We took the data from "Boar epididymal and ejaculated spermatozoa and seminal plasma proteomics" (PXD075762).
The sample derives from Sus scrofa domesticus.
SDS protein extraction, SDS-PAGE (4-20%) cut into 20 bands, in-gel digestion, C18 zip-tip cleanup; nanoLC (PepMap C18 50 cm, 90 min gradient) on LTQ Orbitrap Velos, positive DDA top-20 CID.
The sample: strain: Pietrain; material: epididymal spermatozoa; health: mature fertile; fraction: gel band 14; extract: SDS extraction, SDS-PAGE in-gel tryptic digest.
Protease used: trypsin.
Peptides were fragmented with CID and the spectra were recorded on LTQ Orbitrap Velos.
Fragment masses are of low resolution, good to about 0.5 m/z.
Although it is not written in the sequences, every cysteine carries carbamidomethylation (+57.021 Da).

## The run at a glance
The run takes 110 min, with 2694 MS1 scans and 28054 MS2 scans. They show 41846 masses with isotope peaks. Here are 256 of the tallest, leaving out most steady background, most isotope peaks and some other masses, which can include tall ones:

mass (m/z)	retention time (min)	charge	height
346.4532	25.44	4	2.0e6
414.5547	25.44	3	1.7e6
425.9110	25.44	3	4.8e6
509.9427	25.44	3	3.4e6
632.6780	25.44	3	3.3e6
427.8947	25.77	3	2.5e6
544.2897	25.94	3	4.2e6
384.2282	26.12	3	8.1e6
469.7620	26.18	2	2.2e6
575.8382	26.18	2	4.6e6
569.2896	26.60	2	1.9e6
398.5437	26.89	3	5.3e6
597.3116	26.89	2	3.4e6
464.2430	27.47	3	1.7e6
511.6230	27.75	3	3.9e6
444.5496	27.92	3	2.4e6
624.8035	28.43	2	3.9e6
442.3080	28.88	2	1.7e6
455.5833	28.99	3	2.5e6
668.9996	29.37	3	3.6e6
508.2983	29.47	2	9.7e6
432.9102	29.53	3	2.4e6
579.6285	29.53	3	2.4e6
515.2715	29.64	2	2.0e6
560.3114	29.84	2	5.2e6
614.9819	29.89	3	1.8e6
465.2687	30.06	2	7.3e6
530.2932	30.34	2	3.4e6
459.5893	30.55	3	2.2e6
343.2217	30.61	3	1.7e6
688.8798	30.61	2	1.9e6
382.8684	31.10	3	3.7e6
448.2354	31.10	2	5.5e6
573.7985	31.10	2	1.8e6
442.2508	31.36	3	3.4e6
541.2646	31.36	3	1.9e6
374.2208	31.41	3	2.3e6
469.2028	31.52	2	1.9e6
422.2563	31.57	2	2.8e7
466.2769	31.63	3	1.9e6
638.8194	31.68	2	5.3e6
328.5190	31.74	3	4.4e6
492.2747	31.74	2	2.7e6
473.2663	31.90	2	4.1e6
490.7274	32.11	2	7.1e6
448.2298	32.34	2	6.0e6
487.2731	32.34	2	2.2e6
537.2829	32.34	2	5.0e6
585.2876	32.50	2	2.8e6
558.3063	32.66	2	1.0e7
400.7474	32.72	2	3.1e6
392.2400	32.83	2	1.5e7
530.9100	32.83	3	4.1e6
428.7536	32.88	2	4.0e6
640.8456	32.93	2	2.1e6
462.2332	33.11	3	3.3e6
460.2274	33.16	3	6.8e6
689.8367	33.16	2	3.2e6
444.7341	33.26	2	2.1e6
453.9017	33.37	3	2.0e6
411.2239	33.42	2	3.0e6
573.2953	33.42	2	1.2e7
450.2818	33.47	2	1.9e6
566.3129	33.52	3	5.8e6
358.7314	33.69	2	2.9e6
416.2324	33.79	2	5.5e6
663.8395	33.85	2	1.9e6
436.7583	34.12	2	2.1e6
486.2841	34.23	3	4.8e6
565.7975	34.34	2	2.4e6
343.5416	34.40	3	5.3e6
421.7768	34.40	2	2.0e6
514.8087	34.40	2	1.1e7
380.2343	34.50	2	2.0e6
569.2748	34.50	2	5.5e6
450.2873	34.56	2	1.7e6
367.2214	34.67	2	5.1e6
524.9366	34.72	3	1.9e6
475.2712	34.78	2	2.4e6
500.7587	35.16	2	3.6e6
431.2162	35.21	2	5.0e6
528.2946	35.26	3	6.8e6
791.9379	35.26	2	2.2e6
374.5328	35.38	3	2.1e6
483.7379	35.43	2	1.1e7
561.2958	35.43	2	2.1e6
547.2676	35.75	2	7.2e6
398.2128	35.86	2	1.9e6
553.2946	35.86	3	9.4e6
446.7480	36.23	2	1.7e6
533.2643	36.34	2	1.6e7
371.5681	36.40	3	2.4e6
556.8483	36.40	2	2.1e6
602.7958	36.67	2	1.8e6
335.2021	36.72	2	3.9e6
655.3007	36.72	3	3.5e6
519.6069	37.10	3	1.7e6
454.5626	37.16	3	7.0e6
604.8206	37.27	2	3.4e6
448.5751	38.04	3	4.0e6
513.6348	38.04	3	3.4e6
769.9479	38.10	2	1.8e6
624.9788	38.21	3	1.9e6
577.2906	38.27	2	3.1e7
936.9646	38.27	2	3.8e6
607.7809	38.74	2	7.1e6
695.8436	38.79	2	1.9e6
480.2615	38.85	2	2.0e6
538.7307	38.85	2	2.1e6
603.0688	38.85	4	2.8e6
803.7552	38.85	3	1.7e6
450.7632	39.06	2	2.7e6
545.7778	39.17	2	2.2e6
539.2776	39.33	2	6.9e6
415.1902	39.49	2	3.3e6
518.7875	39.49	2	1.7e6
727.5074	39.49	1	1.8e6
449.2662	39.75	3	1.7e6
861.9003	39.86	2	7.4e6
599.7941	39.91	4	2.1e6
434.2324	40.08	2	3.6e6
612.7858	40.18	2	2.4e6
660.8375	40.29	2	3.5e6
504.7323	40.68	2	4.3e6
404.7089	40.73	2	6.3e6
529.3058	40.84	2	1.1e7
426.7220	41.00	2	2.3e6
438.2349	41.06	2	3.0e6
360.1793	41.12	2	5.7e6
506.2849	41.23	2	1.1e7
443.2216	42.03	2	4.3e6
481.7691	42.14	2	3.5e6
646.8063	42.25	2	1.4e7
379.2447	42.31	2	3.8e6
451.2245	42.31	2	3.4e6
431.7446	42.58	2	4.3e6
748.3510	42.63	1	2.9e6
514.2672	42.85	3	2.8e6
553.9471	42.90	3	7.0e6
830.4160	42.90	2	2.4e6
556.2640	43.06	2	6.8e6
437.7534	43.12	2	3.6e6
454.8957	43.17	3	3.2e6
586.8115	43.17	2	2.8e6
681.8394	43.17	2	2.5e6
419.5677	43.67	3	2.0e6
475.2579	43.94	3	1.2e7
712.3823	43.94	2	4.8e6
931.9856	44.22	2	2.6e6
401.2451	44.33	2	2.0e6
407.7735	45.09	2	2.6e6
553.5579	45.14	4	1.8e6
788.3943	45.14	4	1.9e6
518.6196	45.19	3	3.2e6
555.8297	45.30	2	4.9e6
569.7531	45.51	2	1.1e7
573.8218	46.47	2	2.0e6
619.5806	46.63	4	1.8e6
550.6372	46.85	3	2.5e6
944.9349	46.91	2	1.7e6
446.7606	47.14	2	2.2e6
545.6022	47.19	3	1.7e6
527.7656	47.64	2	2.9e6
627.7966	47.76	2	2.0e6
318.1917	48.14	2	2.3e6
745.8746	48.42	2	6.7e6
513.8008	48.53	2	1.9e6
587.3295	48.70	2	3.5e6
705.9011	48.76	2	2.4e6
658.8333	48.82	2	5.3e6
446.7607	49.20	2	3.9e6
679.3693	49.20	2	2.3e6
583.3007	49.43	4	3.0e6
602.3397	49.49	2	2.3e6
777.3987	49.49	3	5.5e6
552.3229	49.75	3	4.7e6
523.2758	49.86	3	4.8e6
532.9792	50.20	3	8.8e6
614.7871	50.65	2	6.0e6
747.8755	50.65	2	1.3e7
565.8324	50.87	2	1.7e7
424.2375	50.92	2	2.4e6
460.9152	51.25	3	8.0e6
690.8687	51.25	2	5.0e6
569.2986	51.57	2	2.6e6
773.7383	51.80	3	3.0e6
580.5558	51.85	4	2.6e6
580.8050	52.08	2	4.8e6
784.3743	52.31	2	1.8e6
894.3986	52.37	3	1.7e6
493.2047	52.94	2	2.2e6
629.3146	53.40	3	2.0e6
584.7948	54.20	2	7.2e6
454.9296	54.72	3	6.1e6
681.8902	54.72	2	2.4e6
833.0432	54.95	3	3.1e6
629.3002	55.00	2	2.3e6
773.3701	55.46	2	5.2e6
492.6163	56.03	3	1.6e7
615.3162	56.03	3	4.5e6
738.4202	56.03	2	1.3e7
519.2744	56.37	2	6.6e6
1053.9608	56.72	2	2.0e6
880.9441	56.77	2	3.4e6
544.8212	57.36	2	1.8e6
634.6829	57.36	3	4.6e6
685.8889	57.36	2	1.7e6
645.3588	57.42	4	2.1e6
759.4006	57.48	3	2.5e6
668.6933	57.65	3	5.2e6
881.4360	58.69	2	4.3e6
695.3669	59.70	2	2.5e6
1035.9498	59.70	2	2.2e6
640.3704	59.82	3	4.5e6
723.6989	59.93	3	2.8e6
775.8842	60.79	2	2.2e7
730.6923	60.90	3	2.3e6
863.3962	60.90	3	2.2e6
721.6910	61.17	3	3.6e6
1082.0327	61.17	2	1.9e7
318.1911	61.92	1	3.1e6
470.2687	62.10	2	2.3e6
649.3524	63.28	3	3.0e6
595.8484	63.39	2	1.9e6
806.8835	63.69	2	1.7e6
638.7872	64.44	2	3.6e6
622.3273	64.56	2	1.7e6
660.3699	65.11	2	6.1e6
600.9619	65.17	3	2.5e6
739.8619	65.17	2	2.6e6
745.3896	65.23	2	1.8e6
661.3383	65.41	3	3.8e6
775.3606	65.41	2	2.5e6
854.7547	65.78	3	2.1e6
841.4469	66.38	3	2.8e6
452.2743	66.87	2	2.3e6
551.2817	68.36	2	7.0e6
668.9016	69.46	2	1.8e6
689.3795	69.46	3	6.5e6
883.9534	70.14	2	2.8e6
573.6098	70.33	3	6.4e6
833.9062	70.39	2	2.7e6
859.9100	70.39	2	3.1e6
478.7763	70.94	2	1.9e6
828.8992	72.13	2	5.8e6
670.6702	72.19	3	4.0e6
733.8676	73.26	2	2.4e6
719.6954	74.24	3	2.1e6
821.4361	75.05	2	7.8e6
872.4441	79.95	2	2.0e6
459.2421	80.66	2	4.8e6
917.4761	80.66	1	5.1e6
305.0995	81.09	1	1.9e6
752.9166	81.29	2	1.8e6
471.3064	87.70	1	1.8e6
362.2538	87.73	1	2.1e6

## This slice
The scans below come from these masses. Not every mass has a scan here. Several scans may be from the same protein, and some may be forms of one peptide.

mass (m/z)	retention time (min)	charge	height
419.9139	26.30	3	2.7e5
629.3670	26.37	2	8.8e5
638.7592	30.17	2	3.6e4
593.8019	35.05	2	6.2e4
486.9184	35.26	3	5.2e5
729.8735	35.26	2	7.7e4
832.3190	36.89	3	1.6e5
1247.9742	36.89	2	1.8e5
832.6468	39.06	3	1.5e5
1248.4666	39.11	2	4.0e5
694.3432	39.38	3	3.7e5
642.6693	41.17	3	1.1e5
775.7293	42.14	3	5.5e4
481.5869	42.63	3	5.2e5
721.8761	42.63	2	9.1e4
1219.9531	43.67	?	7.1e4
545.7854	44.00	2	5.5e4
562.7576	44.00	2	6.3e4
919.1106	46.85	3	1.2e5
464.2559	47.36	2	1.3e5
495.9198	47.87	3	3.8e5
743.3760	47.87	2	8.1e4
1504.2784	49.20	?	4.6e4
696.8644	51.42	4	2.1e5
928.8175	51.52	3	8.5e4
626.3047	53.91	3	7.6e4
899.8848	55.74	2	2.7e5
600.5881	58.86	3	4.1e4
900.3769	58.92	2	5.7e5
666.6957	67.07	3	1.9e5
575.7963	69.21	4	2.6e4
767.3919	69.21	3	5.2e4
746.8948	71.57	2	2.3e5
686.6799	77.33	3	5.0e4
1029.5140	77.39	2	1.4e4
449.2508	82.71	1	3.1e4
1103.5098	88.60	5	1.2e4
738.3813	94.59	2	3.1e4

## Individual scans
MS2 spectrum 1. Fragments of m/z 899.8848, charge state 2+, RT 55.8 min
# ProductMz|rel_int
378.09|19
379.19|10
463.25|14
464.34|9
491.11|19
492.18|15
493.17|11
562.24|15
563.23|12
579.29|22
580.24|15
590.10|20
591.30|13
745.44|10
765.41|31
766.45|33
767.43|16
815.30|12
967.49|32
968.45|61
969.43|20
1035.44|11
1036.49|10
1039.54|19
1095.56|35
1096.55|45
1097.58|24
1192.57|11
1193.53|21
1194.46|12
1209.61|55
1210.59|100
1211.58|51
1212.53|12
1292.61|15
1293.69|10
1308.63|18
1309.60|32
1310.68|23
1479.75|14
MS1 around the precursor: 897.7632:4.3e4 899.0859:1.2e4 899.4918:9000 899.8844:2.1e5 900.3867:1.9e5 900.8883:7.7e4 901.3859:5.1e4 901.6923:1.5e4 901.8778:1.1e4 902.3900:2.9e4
Sequence: CCGLVNGASDWGNNFK (0.90)
Source protein: Tetraspanin (TSPAN8, A0A4X1W173)
Peak identities:
mz,ion
579.29,y5
765.41,y6
967.49,y8
1095.56,y10
1209.61,y11
1308.63,y12
378.09,b3
491.11,b4
1192.57,y11-NH3
815.30,b8-NH3
463.25,a4
562.24,a5

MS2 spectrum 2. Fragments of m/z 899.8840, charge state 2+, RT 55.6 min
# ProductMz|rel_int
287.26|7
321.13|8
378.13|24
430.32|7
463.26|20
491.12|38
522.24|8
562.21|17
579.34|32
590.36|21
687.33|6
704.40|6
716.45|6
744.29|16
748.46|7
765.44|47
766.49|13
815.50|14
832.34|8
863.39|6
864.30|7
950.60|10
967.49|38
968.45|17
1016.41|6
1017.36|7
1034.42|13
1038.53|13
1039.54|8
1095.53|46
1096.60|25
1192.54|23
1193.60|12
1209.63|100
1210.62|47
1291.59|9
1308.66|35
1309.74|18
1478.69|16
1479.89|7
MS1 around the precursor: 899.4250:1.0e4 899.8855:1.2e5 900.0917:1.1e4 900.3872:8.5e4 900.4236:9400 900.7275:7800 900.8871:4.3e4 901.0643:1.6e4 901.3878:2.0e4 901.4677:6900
The same precursor as scan 1 and at about the same time. Recurring here: scan 1's b3, b4, y5, y6, y8, y10, y11 and y12.
Sequence: CCGLVNGASDWGNNFK (0.99)
Source protein: Tetraspanin (TSPAN8, A0A4X1W173)
Peak identities:
mz,ion
522.24,y4
579.34,y5
765.44,y6
967.49,y8
1038.53,y9
1095.53,y10
1209.63,y11
1308.66,y12
1478.69,y14
321.13,b2
378.13,b3
491.12,b4
590.36,b5
704.40,b6
832.34,b8
1034.42,b10
748.46,y6-NH3
863.39,y7-NH3
1291.59,y12-NH3
687.33,b6-NH3
744.29,b7-NH3
815.50,b8-NH3
1016.41,b10-H2O
1017.36,b10-NH3
463.26,a4
562.21,a5
1192.54,y11-NH3 or a11
766.49,y6 isotope
968.45,y8 isotope
1039.54,y9 isotope
1096.60,y10 isotope
1210.62,y11 isotope
1309.74,y12 isotope

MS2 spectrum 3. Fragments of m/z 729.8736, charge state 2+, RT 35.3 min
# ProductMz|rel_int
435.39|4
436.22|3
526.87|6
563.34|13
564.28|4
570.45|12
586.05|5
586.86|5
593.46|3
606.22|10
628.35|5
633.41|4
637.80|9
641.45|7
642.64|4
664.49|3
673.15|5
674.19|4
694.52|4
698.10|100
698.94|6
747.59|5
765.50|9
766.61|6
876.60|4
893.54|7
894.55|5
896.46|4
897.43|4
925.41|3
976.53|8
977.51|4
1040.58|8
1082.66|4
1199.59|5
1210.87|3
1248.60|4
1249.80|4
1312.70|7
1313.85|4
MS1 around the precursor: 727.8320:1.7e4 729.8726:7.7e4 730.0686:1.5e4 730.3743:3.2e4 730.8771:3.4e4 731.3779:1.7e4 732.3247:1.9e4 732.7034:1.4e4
Sequence: IAAYM(ox)QSDRFLK (0.99)
Source protein: Glutathione S-transferase (GSTM3, A0A8D1SUV4)
Peak identities:
mz,ion
563.34,y4
765.50,y6
893.54,y7
1040.58,y8
637.80,y10^2+
694.52,b6
896.46,b8
1199.59,b10
1312.70,b11
747.59,y6-H2O
876.60,y7-NH3
564.28,y4 isotope
766.61,y6 isotope
894.55,y7 isotope
1313.85,b11 isotope

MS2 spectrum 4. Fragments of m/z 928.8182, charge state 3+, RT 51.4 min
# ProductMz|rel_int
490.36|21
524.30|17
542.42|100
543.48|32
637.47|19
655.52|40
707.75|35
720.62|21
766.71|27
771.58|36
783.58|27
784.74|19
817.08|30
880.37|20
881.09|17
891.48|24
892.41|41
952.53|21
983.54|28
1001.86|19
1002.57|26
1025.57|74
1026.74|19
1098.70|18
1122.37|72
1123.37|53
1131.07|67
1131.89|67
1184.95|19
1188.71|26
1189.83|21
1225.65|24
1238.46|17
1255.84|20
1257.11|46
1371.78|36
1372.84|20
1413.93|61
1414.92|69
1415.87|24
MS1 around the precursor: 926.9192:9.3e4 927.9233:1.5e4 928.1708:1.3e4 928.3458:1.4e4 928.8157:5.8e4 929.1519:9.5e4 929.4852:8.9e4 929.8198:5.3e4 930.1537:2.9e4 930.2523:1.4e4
Sequence: LCYSPDHEKLKPQYLEQLPGQLK (0.90)
Source protein: Glutathione S-transferase (GSTM3, A0A8D1SUV4)
Peak identities:
mz,ion
542.42,y5
655.52,y6
783.58,y7
1188.71,y10
1413.93,y12
707.75,y12^2+
771.58,y13^2+
892.41,y15^2+
1131.07,y19^2+
891.48,y22^3+
524.30,b4
1002.57,b8
1371.78,b11
490.36,b12^3+
1001.86,b16^2+
1122.37,b18^2+
637.47,y6-H2O
1225.65,b10-H2O
880.37,b22^3+ or b14^2+
1025.57,y9 or y17^2+
543.48,y5 isotope
1189.83,y10 isotope
1372.84,b11 isotope

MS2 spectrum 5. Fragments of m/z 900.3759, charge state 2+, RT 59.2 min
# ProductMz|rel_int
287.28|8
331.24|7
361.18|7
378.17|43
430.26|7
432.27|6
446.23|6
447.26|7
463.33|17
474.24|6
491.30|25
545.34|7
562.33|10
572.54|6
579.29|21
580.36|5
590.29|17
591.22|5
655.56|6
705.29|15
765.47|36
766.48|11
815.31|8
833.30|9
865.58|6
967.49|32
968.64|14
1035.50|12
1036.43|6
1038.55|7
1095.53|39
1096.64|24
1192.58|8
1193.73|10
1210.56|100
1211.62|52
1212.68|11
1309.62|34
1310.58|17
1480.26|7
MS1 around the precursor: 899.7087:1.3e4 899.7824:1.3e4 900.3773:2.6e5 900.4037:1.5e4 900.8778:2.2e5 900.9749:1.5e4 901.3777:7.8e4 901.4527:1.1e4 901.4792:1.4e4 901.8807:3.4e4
Against scan 1, the neutral mass is about 0.98 Da heavier. Recurring here: scan 1's b3, b4, y5, y6, y8 and y10.
Sequence: CCGLVN(deam)GASDWGNNFK (0.99)
Source protein: Tetraspanin (TSPAN8, A0A4X1W173)
Peak identities:
mz,ion
579.29,y5
765.47,y6
967.49,y8
1038.55,y9
1095.53,y10
1210.56,y11
1309.62,y12
655.56,y12^2+
378.17,b3
491.30,b4
590.29,b5
705.29,b6
833.30,b8
1035.50,b10
1192.58,y11-H2O
361.18,b3-NH3
474.24,b4-NH3
815.31,b8-H2O
463.33,a4
562.33,a5 or y5-NH3
580.36,y5 isotope
591.22,b5 isotope
766.48,y6 isotope
968.64,y8 isotope
1036.43,b10 isotope
1096.64,y10 isotope
1211.62,y11 isotope
1310.58,y12 isotope

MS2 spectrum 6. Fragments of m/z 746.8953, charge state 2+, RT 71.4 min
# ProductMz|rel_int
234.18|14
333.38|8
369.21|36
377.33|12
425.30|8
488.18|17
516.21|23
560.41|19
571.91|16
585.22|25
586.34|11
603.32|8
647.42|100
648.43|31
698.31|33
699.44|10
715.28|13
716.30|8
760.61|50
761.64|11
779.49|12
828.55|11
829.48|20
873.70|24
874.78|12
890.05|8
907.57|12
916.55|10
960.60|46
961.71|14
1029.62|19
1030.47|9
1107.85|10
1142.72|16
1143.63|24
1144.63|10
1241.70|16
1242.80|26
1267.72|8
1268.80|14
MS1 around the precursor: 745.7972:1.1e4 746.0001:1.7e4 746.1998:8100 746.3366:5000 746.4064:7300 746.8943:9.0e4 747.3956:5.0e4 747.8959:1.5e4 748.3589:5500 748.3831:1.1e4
Sequence: QPCFSLISNLVSK (0.99)
Source protein: Tetraspanin (TSPAN8, A0A4X1W173)
Peak identities:
mz,ion
234.18,y2
333.38,y3
560.41,y5
647.42,y6
760.61,y7
873.70,y8
960.60,y9
1267.72,y11
369.21,b3-NH3
516.21,b4-NH3
603.32,b5-NH3
715.28,b6-H2O
828.55,b7-H2O
829.48,b7-NH3
916.55,b8-NH3
1029.62,b9-H2O
1142.72,b10-H2O
1143.63,b10-NH3
1241.70,b11-H2O
648.43,y6 isotope
761.64,y7 isotope
874.78,y8 isotope
961.71,y9 isotope
1030.47,b9-H2O isotope
1144.63,b10-NH3 isotope

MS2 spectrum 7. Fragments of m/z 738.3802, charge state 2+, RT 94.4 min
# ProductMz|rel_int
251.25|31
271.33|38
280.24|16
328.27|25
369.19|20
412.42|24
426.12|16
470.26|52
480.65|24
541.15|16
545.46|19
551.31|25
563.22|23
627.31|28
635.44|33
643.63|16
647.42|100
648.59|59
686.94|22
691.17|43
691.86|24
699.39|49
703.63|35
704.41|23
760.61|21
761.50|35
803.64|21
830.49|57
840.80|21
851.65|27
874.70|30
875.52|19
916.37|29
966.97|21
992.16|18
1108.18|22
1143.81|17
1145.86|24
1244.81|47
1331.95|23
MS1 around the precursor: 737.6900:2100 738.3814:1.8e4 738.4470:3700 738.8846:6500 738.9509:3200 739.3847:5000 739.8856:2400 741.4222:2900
Sequence: (pyro)-QPCFSLISNLVSK (0.95)
Source protein: Tetraspanin (TSPAN8, A0A4X1W173)
Peak identities:
mz,ion
647.42,y6
760.61,y7
480.65,y9^2+
369.19,b3
916.37,b8
545.46,y10-H2O^2+

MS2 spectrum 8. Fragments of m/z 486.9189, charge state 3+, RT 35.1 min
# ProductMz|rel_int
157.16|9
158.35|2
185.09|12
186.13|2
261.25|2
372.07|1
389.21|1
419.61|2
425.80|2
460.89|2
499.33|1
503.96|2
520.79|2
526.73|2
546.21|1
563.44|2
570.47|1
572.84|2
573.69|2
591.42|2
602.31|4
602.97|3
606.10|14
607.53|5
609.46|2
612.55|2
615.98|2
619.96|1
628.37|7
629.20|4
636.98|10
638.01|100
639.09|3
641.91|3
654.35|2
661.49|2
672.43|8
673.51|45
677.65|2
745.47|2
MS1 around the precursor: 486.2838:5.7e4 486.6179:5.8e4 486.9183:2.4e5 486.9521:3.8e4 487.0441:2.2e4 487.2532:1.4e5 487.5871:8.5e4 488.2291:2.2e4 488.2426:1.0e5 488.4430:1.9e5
Sequence: IAAYM(ox)QSDRFLK (0.99)
Source protein: Glutathione S-transferase (GSTM3, A0A8D1SUV4)
Peak identities:
mz,ion
563.44,y4
520.79,y8^2+
602.31,y9^2+
638.01,y10^2+
425.80,y10^3+
673.51,y11^2+
185.09,b2
591.42,b10-H2O^2+
157.16,a2

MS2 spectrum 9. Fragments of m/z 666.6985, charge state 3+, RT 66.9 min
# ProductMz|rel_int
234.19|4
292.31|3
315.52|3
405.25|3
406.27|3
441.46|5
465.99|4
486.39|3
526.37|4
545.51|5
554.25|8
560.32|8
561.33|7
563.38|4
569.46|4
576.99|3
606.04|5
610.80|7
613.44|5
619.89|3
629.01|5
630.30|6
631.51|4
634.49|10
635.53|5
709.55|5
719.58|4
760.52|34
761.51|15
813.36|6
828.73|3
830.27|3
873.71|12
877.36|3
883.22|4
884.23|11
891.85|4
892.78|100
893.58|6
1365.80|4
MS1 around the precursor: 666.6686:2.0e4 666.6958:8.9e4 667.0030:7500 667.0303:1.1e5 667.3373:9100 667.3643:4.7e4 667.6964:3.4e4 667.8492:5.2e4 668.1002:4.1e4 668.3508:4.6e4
Against scan 6, this peptide measures about 505.30 Da heavier. The peaks in common include scan 6's y2, y5, y7 and y8.
Sequence: TIYKQPCFSLISNLVSK (0.90)
Source protein: Tetraspanin (TSPAN8, A0A4X1W173)
Peak identities:
mz,ion
234.19,y2
560.32,y5
760.52,y7
873.71,y8
892.78,y15^2+
563.38,b9^2+
619.89,b10^2+
883.22,b15^2+
545.51,y10-H2O^2+
634.49,b5 or y11^2+
761.51,y7 isotope

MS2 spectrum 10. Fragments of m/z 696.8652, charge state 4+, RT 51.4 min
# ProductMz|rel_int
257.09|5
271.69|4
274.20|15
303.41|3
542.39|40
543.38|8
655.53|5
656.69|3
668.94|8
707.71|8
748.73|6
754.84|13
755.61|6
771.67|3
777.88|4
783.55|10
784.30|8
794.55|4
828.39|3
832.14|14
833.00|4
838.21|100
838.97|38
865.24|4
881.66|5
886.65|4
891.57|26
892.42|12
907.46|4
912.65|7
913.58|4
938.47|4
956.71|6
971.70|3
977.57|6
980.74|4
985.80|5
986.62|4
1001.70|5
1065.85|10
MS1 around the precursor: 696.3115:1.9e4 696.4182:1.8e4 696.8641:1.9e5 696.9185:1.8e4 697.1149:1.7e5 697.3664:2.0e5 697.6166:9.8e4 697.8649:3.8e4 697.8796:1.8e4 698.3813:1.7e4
Same neutral mass as scan 4, at another charge and at about the same time. The peaks in common include that scan's b16^2+, y5, y6, y7, y12^2+ and y13^2+.
Sequence: LCYSPDHEKLKPQYLEQLPGQLK (0.99)
Source protein: Glutathione S-transferase (GSTM3, A0A8D1SUV4)
Peak identities:
mz,ion
542.39,y5
271.69,y5^2+
655.53,y6
783.55,y7
912.65,y8
707.71,y12^2+
771.67,y13^2+
956.71,y16^2+
754.84,y19^3+
838.21,y21^3+
274.20,b2
1001.70,b16^2+
1065.85,b17^2+
832.14,y21-H2O^3+ or y21-NH3^3+
891.57,y22^3+ or y15^2+
543.38,y5 isotope
913.58,y8 isotope

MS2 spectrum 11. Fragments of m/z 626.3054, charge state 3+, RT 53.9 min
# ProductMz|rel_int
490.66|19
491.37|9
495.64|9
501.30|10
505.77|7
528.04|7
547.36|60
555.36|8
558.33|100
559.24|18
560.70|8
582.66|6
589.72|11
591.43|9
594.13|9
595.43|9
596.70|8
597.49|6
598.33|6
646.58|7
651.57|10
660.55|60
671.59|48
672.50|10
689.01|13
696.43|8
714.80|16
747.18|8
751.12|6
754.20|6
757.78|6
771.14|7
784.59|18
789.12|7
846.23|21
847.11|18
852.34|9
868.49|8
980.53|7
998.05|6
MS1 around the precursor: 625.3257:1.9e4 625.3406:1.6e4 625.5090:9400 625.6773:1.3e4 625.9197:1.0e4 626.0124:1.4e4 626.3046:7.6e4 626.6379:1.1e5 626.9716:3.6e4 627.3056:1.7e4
Sequence: SHHPDDYQILLGYYR (0.99)
Source protein: tryptase (LOC100515176, A0A8D1JED9)
Peak identities:
mz,ion
501.30,y3
558.33,y4
671.59,y5
784.59,y6
852.34,b7
980.53,b8
490.66,b8^2+
547.36,b9^2+
660.55,b11^2+
689.01,b12^2+
651.57,b11-H2O^2+
559.24,y4 isotope
672.50,y5 isotope

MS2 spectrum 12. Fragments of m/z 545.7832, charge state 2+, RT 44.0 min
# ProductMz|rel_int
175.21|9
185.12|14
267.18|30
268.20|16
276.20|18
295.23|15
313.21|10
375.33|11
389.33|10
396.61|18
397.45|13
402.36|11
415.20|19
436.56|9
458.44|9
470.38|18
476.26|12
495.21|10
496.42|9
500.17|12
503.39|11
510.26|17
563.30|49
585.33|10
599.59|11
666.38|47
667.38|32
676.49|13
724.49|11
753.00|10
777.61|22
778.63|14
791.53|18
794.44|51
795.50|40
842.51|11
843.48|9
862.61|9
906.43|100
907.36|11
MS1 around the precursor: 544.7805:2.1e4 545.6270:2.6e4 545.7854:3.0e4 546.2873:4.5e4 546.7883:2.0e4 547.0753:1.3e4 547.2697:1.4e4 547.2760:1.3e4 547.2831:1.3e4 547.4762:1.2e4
Sequence: ALDDISESIK (0.95)
Source protein: Oligoribonuclease, mitochondrial (REXO2, A0A286ZIZ9)
Peak identities:
mz,ion
476.26,y4
563.30,y5
676.49,y6
791.53,y7
906.43,y8
185.12,b2
415.20,b4
510.26,b5-H2O or y9^2+
907.36,y8 isotope

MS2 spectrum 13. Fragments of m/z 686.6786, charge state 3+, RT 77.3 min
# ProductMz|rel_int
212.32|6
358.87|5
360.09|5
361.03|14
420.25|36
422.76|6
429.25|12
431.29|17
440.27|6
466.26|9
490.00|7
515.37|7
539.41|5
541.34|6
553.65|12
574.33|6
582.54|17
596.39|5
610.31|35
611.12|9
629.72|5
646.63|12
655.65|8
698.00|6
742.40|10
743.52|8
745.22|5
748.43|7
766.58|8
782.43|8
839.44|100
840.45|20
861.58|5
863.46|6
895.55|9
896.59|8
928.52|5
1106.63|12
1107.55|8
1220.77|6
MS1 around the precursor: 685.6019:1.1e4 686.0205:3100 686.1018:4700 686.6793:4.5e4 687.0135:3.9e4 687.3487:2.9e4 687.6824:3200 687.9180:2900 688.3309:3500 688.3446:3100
Sequence: YKLDLDFPNLPYLM(ox)DGK (0.90)
Source protein: Glutathione S-transferase (GSTM3, A0A8D1SUV4)
Peak identities:
mz,ion
466.26,y4
742.40,y6
839.44,y7
420.25,y7^2+
582.54,y10^2+
748.43,b6
895.55,b7
1106.63,b9
553.65,b9^2+
610.31,b10^2+
861.58,b14-H2O^2+
840.45,y7 isotope
1107.55,b9 isotope

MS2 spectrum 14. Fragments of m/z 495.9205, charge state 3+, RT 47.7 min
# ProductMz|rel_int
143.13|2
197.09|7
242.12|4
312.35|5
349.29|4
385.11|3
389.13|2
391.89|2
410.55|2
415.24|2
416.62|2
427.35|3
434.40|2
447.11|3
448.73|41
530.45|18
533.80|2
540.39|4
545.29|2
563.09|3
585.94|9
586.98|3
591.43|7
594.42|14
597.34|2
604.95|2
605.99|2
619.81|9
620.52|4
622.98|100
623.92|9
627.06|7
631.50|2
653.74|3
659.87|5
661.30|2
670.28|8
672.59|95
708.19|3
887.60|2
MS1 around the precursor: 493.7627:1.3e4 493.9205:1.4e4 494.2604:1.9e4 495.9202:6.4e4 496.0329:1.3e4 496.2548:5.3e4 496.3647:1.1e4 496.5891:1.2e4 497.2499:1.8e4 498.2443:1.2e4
Sequence: AAVGQGDFSLLDHR (0.99)
Source protein: Protein SCO2 homolog, mitochondrial (A0A480JZJ6)
Peak identities:
mz,ion
312.35,y2
540.39,y4
887.60,y7
594.42,y10^2+
622.98,y11^2+
672.59,y12^2+
448.73,y12^3+
708.19,y13^2+
242.12,b3
530.45,y9^2+ or b11^2+

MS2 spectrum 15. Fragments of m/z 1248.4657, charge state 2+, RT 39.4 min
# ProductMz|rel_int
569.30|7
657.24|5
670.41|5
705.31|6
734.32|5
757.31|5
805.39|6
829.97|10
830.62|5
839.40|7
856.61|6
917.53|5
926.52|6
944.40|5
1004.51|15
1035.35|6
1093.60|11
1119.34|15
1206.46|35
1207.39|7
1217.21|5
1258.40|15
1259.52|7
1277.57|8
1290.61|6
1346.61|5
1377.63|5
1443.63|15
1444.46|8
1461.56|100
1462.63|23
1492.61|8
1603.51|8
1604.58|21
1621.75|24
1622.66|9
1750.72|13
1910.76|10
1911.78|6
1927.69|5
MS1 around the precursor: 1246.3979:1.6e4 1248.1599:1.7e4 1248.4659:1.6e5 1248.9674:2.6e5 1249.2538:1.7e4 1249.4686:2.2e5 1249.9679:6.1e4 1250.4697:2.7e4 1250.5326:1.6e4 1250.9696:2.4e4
Sequence: YFSTSCECPSASDSSCTSYN(deam)GK (0.90)
Source protein: Tetraspanin (TSPAN8, A0A4X1W173)
Peak identities:
mz,ion
569.30,y5
670.41,y6
830.62,y7
917.53,y8
1004.51,y9
1119.34,y10
1206.46,y11
1277.57,y12
1461.56,y14
1621.75,y15
1750.72,y16
1910.76,y17
1093.60,y20^2+
1035.35,b8
1290.61,b11
1377.63,b12
1492.61,b13
1927.69,b17
1346.61,y13-H2O
1443.63,y14-H2O
1603.51,y15-H2O
1604.58,y15-NH3
1207.39,y11 isotope
1444.46,y14-H2O isotope
1462.63,y14 isotope
1622.66,y15 isotope
1911.78,y17 isotope

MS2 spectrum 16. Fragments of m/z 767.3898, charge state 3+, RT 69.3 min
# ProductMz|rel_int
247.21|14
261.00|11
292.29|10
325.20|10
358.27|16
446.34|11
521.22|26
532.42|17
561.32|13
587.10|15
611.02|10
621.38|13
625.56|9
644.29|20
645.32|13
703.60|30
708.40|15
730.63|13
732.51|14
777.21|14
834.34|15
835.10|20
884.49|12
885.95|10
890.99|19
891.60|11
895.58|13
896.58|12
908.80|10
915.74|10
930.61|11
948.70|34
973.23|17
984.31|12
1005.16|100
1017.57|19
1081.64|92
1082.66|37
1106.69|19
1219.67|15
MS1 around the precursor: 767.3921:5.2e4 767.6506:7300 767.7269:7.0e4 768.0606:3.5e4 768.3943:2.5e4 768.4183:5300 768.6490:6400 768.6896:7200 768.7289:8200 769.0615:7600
Relative to scan 13, this peptide measures about 242.13 Da heavier. The peaks in common include scan 13's b7 and b9. Shifted by that mass, divided by the ion's charge: scan 13's y4 to 708.40 (y6 here), y7 to 1081.64 (y9 here), y10^2+ to 703.60 (y12^2+ here).
Sequence: YKLDLDFPNLPYLM(ox)DGKNK (0.99)
Source protein: Glutathione S-transferase (GSTM3, A0A8D1SUV4)
Peak identities:
mz,ion
446.34,y4
561.32,y5
708.40,y6
1081.64,y9
703.60,y12^2+
777.21,y13^2+
834.34,y14^2+
890.99,y15^2+
948.70,y16^2+
1005.16,y17^2+
292.29,b2
895.58,b7
1106.69,b9
1219.67,b10
532.42,y9-H2O^2+
1082.66,y9 isotope

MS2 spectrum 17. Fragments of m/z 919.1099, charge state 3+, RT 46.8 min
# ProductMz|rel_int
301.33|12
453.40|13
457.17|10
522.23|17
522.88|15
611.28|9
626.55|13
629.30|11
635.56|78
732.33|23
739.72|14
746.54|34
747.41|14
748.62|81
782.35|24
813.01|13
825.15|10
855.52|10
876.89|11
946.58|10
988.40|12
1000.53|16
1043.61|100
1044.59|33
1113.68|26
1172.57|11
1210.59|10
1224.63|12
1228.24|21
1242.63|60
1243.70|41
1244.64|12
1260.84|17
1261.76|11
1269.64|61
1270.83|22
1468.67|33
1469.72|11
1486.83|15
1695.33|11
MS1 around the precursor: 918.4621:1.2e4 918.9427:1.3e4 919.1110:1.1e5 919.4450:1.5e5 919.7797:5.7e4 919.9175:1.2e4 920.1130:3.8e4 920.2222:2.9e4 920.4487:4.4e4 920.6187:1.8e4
Sequence: EPYIEKEELEPEPEPTVSQTEPGK (0.90)
Source protein: Sperm equatorial segment protein 1 (SPESP1, A0A8D1HK53)
Peak identities:
mz,ion
301.33,y3
746.54,y7
946.58,y9
1043.61,y10
1172.57,y11
1269.64,y12
635.56,y12^2+
748.62,y14^2+
813.01,y15^2+
1260.84,b10
1486.83,b12
1228.24,b21^2+
626.55,y12-H2O^2+
739.72,y14-H2O^2+
1000.53,b8-H2O
1242.63,b10-H2O
747.41,y7 isotope
1044.59,y10 isotope
1243.70,b10-H2O isotope
1261.76,b10 isotope
1270.83,y12 isotope

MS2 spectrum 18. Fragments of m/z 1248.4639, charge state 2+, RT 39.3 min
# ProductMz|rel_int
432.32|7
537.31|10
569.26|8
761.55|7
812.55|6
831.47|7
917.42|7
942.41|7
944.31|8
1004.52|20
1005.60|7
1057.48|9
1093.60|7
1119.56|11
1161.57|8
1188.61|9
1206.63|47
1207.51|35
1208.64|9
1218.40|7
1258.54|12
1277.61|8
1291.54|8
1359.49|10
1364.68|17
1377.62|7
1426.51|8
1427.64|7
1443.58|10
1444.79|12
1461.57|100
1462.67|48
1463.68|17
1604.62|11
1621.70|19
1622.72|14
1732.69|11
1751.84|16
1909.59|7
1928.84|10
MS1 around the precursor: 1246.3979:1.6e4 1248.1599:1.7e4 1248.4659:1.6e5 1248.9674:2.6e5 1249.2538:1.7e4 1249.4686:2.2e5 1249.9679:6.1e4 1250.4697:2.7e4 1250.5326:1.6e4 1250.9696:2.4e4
Same precursor as scan 15 and at about the same time. Recurring here: that scan's y8, y9, y10, y11, y12, y14, y15 and y20^2+.
Sequence: YFSTSCECPSASDSSCTSYN(deam)GK (0.85)
Source protein: Tetraspanin (TSPAN8, A0A4X1W173)
Peak identities:
mz,ion
569.26,y5
917.42,y8
1004.52,y9
1119.56,y10
1206.63,y11
1277.61,y12
1364.68,y13
1461.57,y14
1621.70,y15
1093.60,y20^2+
1377.62,b12
812.55,y7-H2O
1188.61,y11-H2O
1443.58,y14-H2O
1604.62,y15-NH3
1732.69,y16-H2O
1359.49,b12-H2O
1005.60,y9 isotope
1207.51,y11 isotope
1462.67,y14 isotope
1622.72,y15 isotope

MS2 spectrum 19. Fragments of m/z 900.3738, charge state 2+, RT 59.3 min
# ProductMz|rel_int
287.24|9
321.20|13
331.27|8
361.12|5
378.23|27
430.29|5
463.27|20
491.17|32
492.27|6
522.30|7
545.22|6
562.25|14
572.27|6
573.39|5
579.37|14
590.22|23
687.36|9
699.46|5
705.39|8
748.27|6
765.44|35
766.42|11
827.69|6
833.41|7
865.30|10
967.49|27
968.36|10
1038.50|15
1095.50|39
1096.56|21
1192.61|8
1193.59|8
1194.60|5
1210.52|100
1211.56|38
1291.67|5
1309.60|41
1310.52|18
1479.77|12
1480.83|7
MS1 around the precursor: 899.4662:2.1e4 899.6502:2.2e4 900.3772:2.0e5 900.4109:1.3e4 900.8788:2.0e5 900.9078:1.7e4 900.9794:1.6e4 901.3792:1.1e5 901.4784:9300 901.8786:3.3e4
Same precursor as scan 5 and at about the same time. Shared peaks include that scan's b8, y5, y6, y8, y9, y10, y11 and y12.
Sequence: CCGLVN(deam)GASDWGNNFK (0.99)
Source protein: Tetraspanin (TSPAN8, A0A4X1W173)
Peak identities:
mz,ion
522.30,y4
579.37,y5
765.44,y6
967.49,y8
1038.50,y9
1095.50,y10
1210.52,y11
1309.60,y12
1479.77,y14
321.20,b2
378.23,b3
491.17,b4
590.22,b5
705.39,b6
833.41,b8
748.27,y6-NH3
1192.61,y11-H2O
1193.59,y11-NH3
1291.67,y12-H2O
361.12,b3-NH3
572.27,b5-H2O
687.36,b6-H2O
463.27,a4
562.25,a5 or y5-NH3
492.27,b4 isotope
766.42,y6 isotope
968.36,y8 isotope
1096.56,y10 isotope
1194.60,y11-NH3 isotope
1211.56,y11 isotope
1310.52,y12 isotope
1480.83,y14 isotope

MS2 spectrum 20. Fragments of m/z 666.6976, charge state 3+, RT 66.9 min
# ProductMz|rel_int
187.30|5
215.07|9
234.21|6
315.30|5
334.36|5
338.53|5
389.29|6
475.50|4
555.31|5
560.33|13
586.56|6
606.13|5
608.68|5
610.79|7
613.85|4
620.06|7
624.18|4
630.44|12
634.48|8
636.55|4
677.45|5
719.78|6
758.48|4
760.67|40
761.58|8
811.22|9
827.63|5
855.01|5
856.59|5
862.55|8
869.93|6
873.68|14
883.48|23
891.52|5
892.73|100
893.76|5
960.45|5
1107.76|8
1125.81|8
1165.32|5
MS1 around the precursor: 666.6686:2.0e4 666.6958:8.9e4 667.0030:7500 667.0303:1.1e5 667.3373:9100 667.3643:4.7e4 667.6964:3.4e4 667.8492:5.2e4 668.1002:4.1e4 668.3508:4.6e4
Same precursor as scan 9 and at about the same time. The peaks in common include scan 9's b10^2+, y2, y5, y7, y8 and y15^2+.
Sequence: TIYKQPCFSLISNLVSK (0.99)
Source protein: Tetraspanin (TSPAN8, A0A4X1W173)
Peak identities:
mz,ion
234.21,y2
560.33,y5
760.67,y7
873.68,y8
1107.76,y10
811.22,y14^2+
892.73,y15^2+
891.52,b7
620.06,b10^2+
315.30,y3-H2O
630.44,y6-NH3
856.59,y8-NH3
187.30,a2
215.07,b2 or y4-H2O^2+
634.48,b5 or y11^2+
761.58,y7 isotope

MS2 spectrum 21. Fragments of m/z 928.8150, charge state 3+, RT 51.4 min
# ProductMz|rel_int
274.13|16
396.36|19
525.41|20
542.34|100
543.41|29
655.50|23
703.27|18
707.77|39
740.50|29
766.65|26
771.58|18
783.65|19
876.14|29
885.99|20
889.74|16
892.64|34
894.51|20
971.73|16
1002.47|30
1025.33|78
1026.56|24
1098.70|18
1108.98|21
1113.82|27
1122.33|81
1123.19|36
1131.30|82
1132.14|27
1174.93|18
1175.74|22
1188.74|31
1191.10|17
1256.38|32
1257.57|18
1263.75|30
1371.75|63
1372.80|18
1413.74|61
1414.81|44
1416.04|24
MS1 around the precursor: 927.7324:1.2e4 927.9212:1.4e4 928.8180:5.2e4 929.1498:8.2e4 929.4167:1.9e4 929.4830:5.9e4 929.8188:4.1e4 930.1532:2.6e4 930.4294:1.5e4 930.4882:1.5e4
Same neutral mass as scan 10, in a different charge state and at about the same time. The peaks in common include that scan's b2, y5, y6, y12^2+ and y13^2+.
Sequence: LCYSPDHEKLKPQYLEQLPGQLK (0.99)
Source protein: Glutathione S-transferase (GSTM3, A0A8D1SUV4)
Peak identities:
mz,ion
542.34,y5
655.50,y6
1188.74,y10
1413.74,y12
707.77,y12^2+
771.58,y13^2+
1025.33,y17^2+
1131.30,y19^2+
1174.93,y20^2+
1256.38,y21^2+
274.13,b2
1002.47,b8
1371.75,b11
1122.33,b18^2+
525.41,y5-NH3
894.51,y8-H2O
783.65,y7 or y20^3+
543.41,y5 isotope
1372.80,b11 isotope
1414.81,y12 isotope

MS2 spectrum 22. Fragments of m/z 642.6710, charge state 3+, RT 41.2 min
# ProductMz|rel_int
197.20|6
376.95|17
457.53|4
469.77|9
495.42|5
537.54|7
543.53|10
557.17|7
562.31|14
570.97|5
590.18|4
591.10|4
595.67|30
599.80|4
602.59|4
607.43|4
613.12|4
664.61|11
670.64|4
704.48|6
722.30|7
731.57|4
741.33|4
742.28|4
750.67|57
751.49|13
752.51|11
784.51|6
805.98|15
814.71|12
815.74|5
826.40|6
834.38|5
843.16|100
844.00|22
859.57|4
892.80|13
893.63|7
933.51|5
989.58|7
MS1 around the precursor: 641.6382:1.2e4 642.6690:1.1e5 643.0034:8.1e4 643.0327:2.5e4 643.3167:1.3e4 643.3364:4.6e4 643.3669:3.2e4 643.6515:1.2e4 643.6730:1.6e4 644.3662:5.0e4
Against scan 14, this peptide measures about 440.25 Da heavier. Shifted by that mass, divided by the ion's charge: that scan's y10^2+ to 814.71 (y14^2+ here), y11^2+ to 843.16 (y15^2+ here), y12^2+ to 892.80 (y16^2+ here), y12^3+ to 595.67 (y16^3+ here).
Sequence: AAVGQGDFSLLDHRGQVR (0.90)
Source protein: Protein SCO2 homolog, mitochondrial (A0A480JZJ6)
Peak identities:
mz,ion
376.95,y6^2+
591.10,y10^2+
664.61,y11^2+
750.67,y13^2+
814.71,y14^2+
543.53,y14^3+
843.16,y15^2+
562.31,y15^3+
892.80,y16^2+
595.67,y16^3+

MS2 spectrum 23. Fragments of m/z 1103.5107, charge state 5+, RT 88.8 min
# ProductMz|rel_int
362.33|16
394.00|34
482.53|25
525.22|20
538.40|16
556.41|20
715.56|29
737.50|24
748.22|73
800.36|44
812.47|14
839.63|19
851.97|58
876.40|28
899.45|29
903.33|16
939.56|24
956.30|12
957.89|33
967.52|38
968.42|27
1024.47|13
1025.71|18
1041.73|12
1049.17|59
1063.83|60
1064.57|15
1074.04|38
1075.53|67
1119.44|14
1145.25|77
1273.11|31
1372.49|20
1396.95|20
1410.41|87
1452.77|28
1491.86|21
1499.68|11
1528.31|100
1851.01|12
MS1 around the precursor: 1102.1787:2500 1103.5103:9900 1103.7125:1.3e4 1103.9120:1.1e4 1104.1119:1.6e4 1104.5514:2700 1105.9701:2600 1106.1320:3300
Sequence: none found

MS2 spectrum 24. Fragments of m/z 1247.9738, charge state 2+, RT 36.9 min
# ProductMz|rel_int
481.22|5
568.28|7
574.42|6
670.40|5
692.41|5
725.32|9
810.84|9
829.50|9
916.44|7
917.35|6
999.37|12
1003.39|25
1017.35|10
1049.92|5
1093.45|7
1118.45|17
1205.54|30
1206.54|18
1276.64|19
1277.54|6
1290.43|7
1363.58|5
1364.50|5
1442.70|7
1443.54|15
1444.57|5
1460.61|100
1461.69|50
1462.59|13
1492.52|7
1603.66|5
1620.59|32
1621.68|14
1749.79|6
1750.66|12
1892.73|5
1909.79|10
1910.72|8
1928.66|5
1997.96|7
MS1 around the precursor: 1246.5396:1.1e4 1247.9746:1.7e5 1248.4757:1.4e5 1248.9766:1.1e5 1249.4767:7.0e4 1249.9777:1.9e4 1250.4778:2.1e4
Sequence: YFSTSCECPSASDSSCTSYNGK (0.99)
Source protein: Tetraspanin (TSPAN8, A0A4X1W173)
Peak identities:
mz,ion
829.50,y7
916.44,y8
1003.39,y9
1118.45,y10
1205.54,y11
1276.64,y12
1363.58,y13
1460.61,y14
1620.59,y15
810.84,y15^2+
1749.79,y16
1909.79,y17
1290.43,b11
1492.52,b13
1442.70,y14-H2O
1443.54,y14-NH3
1603.66,y15-NH3
1892.73,y17-NH3
1017.35,b8-H2O
1206.54,y11 isotope
1277.54,y12 isotope
1364.50,y13 isotope
1444.57,y14-NH3 isotope
1461.69,y14 isotope
1621.68,y15 isotope
1910.72,y17 isotope

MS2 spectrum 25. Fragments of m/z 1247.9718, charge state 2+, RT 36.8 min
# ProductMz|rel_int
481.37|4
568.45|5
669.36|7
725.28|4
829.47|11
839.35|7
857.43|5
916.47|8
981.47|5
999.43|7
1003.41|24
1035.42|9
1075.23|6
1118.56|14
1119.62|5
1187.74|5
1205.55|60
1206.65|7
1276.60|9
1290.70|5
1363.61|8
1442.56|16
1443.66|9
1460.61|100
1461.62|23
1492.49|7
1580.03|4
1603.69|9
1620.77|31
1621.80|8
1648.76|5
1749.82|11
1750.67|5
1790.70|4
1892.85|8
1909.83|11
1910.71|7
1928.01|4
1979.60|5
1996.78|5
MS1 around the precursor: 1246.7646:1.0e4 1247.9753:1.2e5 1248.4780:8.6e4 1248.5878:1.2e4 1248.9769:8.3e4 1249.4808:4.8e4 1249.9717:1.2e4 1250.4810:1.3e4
The same precursor as scan 24 and at about the same time. Recurring here: scan 24's y10, y11, y12, y13, y14, y15, y16 and y17.
Sequence: YFSTSCECPSASDSSCTSYNGK (0.99)
Source protein: Tetraspanin (TSPAN8, A0A4X1W173)
Peak identities:
mz,ion
669.36,y6
829.47,y7
916.47,y8
1003.41,y9
1118.56,y10
1205.55,y11
1276.60,y12
1363.61,y13
1460.61,y14
1620.77,y15
1749.82,y16
1909.83,y17
1035.42,b8
1290.70,b11
1492.49,b13
1603.69,y15-NH3
1892.85,y17-NH3
857.43,b7-H2O
1648.76,b15-H2O
1119.62,y10 isotope
1206.65,y11 isotope
1461.62,y14 isotope
1621.80,y15 isotope
1750.67,y16 isotope
1910.71,y17 isotope

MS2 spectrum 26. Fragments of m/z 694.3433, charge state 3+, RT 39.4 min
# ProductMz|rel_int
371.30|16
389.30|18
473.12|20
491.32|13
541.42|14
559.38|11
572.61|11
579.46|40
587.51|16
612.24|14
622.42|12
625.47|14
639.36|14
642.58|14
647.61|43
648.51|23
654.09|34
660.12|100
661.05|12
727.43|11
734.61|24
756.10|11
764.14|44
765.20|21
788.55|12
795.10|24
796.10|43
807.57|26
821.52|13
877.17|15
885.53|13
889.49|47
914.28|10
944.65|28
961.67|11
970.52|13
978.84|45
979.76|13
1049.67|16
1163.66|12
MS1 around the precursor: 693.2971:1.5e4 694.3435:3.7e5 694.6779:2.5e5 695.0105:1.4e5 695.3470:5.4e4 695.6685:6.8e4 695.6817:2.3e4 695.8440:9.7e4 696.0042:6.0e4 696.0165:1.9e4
Sequence: unassigned

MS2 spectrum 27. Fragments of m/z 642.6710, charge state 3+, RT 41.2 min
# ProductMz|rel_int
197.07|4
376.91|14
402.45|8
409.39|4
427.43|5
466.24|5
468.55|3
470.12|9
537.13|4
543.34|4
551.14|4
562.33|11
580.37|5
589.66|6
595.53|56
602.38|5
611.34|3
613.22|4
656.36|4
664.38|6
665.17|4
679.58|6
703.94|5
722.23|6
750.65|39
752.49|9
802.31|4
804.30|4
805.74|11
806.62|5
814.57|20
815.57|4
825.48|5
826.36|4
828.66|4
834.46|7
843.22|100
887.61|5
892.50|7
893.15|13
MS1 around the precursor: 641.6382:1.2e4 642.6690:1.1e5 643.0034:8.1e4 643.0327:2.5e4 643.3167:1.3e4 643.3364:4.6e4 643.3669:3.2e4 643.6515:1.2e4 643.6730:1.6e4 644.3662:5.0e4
The same precursor as scan 22 and at about the same time. Shared peaks include scan 22's y6^2+, y13^2+, y14^2+, y15^2+ and y16^3+.
Sequence: AAVGQGDFSLLDHRGQVR (0.99)
Source protein: Protein SCO2 homolog, mitochondrial (A0A480JZJ6)
Peak identities:
mz,ion
402.45,y3
752.49,y6
376.91,y6^2+
722.23,y12^2+
750.65,y13^2+
814.57,y14^2+
843.22,y15^2+
595.53,y16^3+
427.43,b5
805.74,y14-H2O^2+
409.39,b5-H2O

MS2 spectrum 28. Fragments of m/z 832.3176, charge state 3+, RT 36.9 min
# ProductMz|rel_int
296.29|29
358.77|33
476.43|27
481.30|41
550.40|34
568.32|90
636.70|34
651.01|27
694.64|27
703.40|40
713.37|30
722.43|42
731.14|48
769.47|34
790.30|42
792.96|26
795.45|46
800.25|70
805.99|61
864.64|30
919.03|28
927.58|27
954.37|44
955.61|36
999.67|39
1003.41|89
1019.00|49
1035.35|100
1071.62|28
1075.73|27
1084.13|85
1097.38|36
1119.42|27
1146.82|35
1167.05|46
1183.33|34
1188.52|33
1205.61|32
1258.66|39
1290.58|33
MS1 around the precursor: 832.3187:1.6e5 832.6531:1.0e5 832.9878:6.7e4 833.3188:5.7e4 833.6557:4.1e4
The same neutral mass as scan 25, in a different charge state and at about the same time. The peaks in common include scan 25's b8, b11, y9 and y11.
Sequence: YFSTSCECPSASDSSCTSYNGK (0.90)
Source protein: Tetraspanin (TSPAN8, A0A4X1W173)
Peak identities:
mz,ion
481.30,y4
568.32,y5
1003.41,y9
1205.61,y11
731.14,y14^2+
1035.35,b8
1290.58,b11
790.30,b14^2+
1146.82,b20^2+

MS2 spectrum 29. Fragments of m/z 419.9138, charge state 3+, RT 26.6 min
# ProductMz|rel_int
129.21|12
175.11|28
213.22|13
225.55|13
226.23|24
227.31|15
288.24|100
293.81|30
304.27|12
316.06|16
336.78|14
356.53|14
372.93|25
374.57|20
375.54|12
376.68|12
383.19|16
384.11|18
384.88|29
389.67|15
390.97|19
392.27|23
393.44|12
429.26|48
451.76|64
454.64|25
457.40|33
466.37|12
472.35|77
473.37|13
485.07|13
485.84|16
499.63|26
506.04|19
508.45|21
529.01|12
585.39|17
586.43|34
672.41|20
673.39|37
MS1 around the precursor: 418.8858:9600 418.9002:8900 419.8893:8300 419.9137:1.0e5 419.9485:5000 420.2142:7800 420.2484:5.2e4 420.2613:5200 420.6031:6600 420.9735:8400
Sequence: NKLTQSNAILR (0.99)
Source protein: Glutathione S-transferase (GSTM3, A0A8D1SUV4)
Peak identities:
mz,ion
175.11,y1
288.24,y2
472.35,y4
586.43,y5
673.39,y6
451.76,y8^2+
508.45,y9^2+
457.40,b4
585.39,b5
672.41,b6
336.78,b6^2+
429.26,b8^2+
485.84,b9^2+
384.88,b7-H2O^2+
473.37,y4 isotope

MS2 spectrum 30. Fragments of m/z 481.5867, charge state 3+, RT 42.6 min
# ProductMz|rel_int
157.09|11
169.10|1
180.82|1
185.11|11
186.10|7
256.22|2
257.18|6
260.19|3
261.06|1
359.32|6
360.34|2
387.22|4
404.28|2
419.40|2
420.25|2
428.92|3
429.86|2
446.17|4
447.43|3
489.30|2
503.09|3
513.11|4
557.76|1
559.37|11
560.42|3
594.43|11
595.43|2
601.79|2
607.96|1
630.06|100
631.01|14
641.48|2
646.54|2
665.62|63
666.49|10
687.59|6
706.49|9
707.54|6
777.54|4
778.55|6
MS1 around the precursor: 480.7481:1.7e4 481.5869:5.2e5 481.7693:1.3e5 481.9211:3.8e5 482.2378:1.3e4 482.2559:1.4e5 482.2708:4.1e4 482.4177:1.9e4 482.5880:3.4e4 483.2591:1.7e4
Relative to scan 8, this peptide measures about 16.00 Da lighter. The peaks in common include scan 8's b2. Shifted by that mass, divided by the ion's charge: scan 8's y8^2+ to 513.11, y9^2+ to 594.43, y10^2+ to 630.06, y11^2+ to 665.62.
Sequence: IAAYMQSDRFLK (0.99)
Source protein: Glutathione S-transferase (GSTM3, A0A8D1SUV4)
Peak identities:
mz,ion
260.19,y2
447.43,y7^2+
513.11,y8^2+
594.43,y9^2+
630.06,y10^2+
665.62,y11^2+
185.11,b2
256.22,b3
157.09,a2

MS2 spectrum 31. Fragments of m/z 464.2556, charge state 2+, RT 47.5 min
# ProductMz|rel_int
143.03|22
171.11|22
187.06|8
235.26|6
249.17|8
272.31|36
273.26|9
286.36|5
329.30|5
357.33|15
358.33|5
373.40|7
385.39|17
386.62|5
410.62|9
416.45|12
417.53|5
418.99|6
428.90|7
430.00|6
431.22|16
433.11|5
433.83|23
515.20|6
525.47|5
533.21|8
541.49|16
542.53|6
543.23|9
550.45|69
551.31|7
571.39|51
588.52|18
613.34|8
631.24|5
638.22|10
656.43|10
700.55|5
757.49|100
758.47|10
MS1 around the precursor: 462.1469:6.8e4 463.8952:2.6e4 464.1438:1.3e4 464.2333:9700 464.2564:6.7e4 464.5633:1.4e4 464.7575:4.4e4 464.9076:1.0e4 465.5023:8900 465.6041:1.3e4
Sequence: AVGEWLPR (0.99)
Source protein: ATP-dependent (S)-NAD(P)H-hydrate dehydratase (NAXD, A0A5G2QRH4)
Peak identities:
mz,ion
272.31,y2
385.39,y3
571.39,y4
286.36,y4^2+
700.55,y5
757.49,y6
428.90,y7^2+
171.11,b2
357.33,b4
543.23,b5
656.43,b6
525.47,b5-H2O
143.03,a2
329.30,a4
358.33,b4 isotope
758.47,y6 isotope

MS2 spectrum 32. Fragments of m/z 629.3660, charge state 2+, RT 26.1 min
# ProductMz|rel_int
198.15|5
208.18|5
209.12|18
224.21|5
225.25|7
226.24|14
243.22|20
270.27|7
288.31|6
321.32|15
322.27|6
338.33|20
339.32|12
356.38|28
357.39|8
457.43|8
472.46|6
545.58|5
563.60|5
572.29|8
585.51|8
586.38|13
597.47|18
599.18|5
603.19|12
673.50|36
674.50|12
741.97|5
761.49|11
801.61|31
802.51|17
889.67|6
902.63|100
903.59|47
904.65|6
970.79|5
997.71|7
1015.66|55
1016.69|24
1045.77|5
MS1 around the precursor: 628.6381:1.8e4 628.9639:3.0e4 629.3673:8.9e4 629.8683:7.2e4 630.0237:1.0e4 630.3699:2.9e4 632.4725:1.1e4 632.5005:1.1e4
Same neutral mass as scan 29, at another charge and at about the same time. Recurring here: scan 29's b4, b5, y2, y4, y5 and y6.
Sequence: NKLTQSNAILR (0.99)
Source protein: Glutathione S-transferase (GSTM3, A0A8D1SUV4)
Peak identities:
mz,ion
288.31,y2
472.46,y4
586.38,y5
673.50,y6
801.61,y7
902.63,y8
1015.66,y9
243.22,b2
356.38,b3
457.43,b4
585.51,b5
970.79,b9
270.27,y2-H2O
997.71,y9-H2O
563.60,y10-H2O^2+
225.25,b2-H2O
226.24,b2-NH3
338.33,b3-H2O
357.39,b3 isotope
674.50,y6 isotope
802.51,y7 isotope
903.59,y8 isotope
1016.69,y9 isotope

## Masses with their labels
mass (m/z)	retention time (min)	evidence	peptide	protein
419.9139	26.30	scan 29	NKLTQSNAILR	GSTM3
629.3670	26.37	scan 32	NKLTQSNAILR	GSTM3
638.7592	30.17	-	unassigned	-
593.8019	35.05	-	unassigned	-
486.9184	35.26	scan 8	IAAYM(ox)QSDRFLK	GSTM3
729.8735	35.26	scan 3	IAAYM(ox)QSDRFLK	GSTM3
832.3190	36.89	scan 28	YFSTSCECPSASDSSCTSYNGK	TSPAN8
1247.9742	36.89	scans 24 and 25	YFSTSCECPSASDSSCTSYNGK	TSPAN8
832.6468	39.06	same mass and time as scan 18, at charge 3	YFSTSCECPSASDSSCTSYN(deam)GK	TSPAN8
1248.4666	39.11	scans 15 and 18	YFSTSCECPSASDSSCTSYN(deam)GK	TSPAN8
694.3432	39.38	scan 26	unassigned	-
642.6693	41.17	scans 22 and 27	AAVGQGDFSLLDHRGQVR	Protein SCO2 homolog, mitochondrial (A0A480JZJ6)
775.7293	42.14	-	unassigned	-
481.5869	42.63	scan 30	IAAYMQSDRFLK	GSTM3
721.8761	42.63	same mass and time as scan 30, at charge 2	IAAYMQSDRFLK	GSTM3
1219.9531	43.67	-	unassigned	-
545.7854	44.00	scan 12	ALDDISESIK	REXO2
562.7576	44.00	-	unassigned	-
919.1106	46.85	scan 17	EPYIEKEELEPEPEPTVSQTEPGK	SPESP1
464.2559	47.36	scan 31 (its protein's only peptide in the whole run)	AVGEWLPR	NAXD (rests on one peptide)
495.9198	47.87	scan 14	AAVGQGDFSLLDHR	Protein SCO2 homolog, mitochondrial (A0A480JZJ6)
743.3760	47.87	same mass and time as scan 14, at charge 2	AAVGQGDFSLLDHR	Protein SCO2 homolog, mitochondrial (A0A480JZJ6)
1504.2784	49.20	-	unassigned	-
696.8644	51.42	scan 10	LCYSPDHEKLKPQYLEQLPGQLK	GSTM3
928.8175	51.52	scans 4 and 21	LCYSPDHEKLKPQYLEQLPGQLK	GSTM3
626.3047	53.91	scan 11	SHHPDDYQILLGYYR	tryptase (A0A8D1JED9)
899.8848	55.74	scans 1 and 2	CCGLVNGASDWGNNFK	TSPAN8
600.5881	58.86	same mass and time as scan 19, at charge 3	CCGLVN(deam)GASDWGNNFK	TSPAN8
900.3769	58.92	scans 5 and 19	CCGLVN(deam)GASDWGNNFK	TSPAN8
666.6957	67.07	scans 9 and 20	TIYKQPCFSLISNLVSK	TSPAN8
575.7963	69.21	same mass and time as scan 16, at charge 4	YKLDLDFPNLPYLM(ox)DGKNK	GSTM3
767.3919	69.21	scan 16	YKLDLDFPNLPYLM(ox)DGKNK	GSTM3
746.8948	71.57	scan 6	QPCFSLISNLVSK	TSPAN8
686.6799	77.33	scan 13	YKLDLDFPNLPYLM(ox)DGK	GSTM3
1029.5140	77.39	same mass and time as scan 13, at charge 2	YKLDLDFPNLPYLM(ox)DGK	GSTM3
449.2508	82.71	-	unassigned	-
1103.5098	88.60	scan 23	unassigned	-
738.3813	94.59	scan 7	(pyro)-QPCFSLISNLVSK	TSPAN8

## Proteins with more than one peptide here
- Scans 1, 2, 5, 6, 7, 9, 15, 18, 19, 20, 24, 25 and 28: 4 peptides of Tetraspanin (TSPAN8, A0A4X1W173). These scans cover residues 149-203 of its 263 residues.
- Scans 3, 4, 8, 10, 13, 16, 21, 29, 30 and 32: 5 peptides of Glutathione S-transferase (GSTM3, A0A8D1SUV4). These scans cover residues 55-82, 118-140 and 198-209 of its 225 residues.
- Scans 14, 22 and 27: 2 peptides of Protein SCO2 homolog, mitochondrial (A0A480JZJ6). These scans cover residues 120-137 of its 289 residues.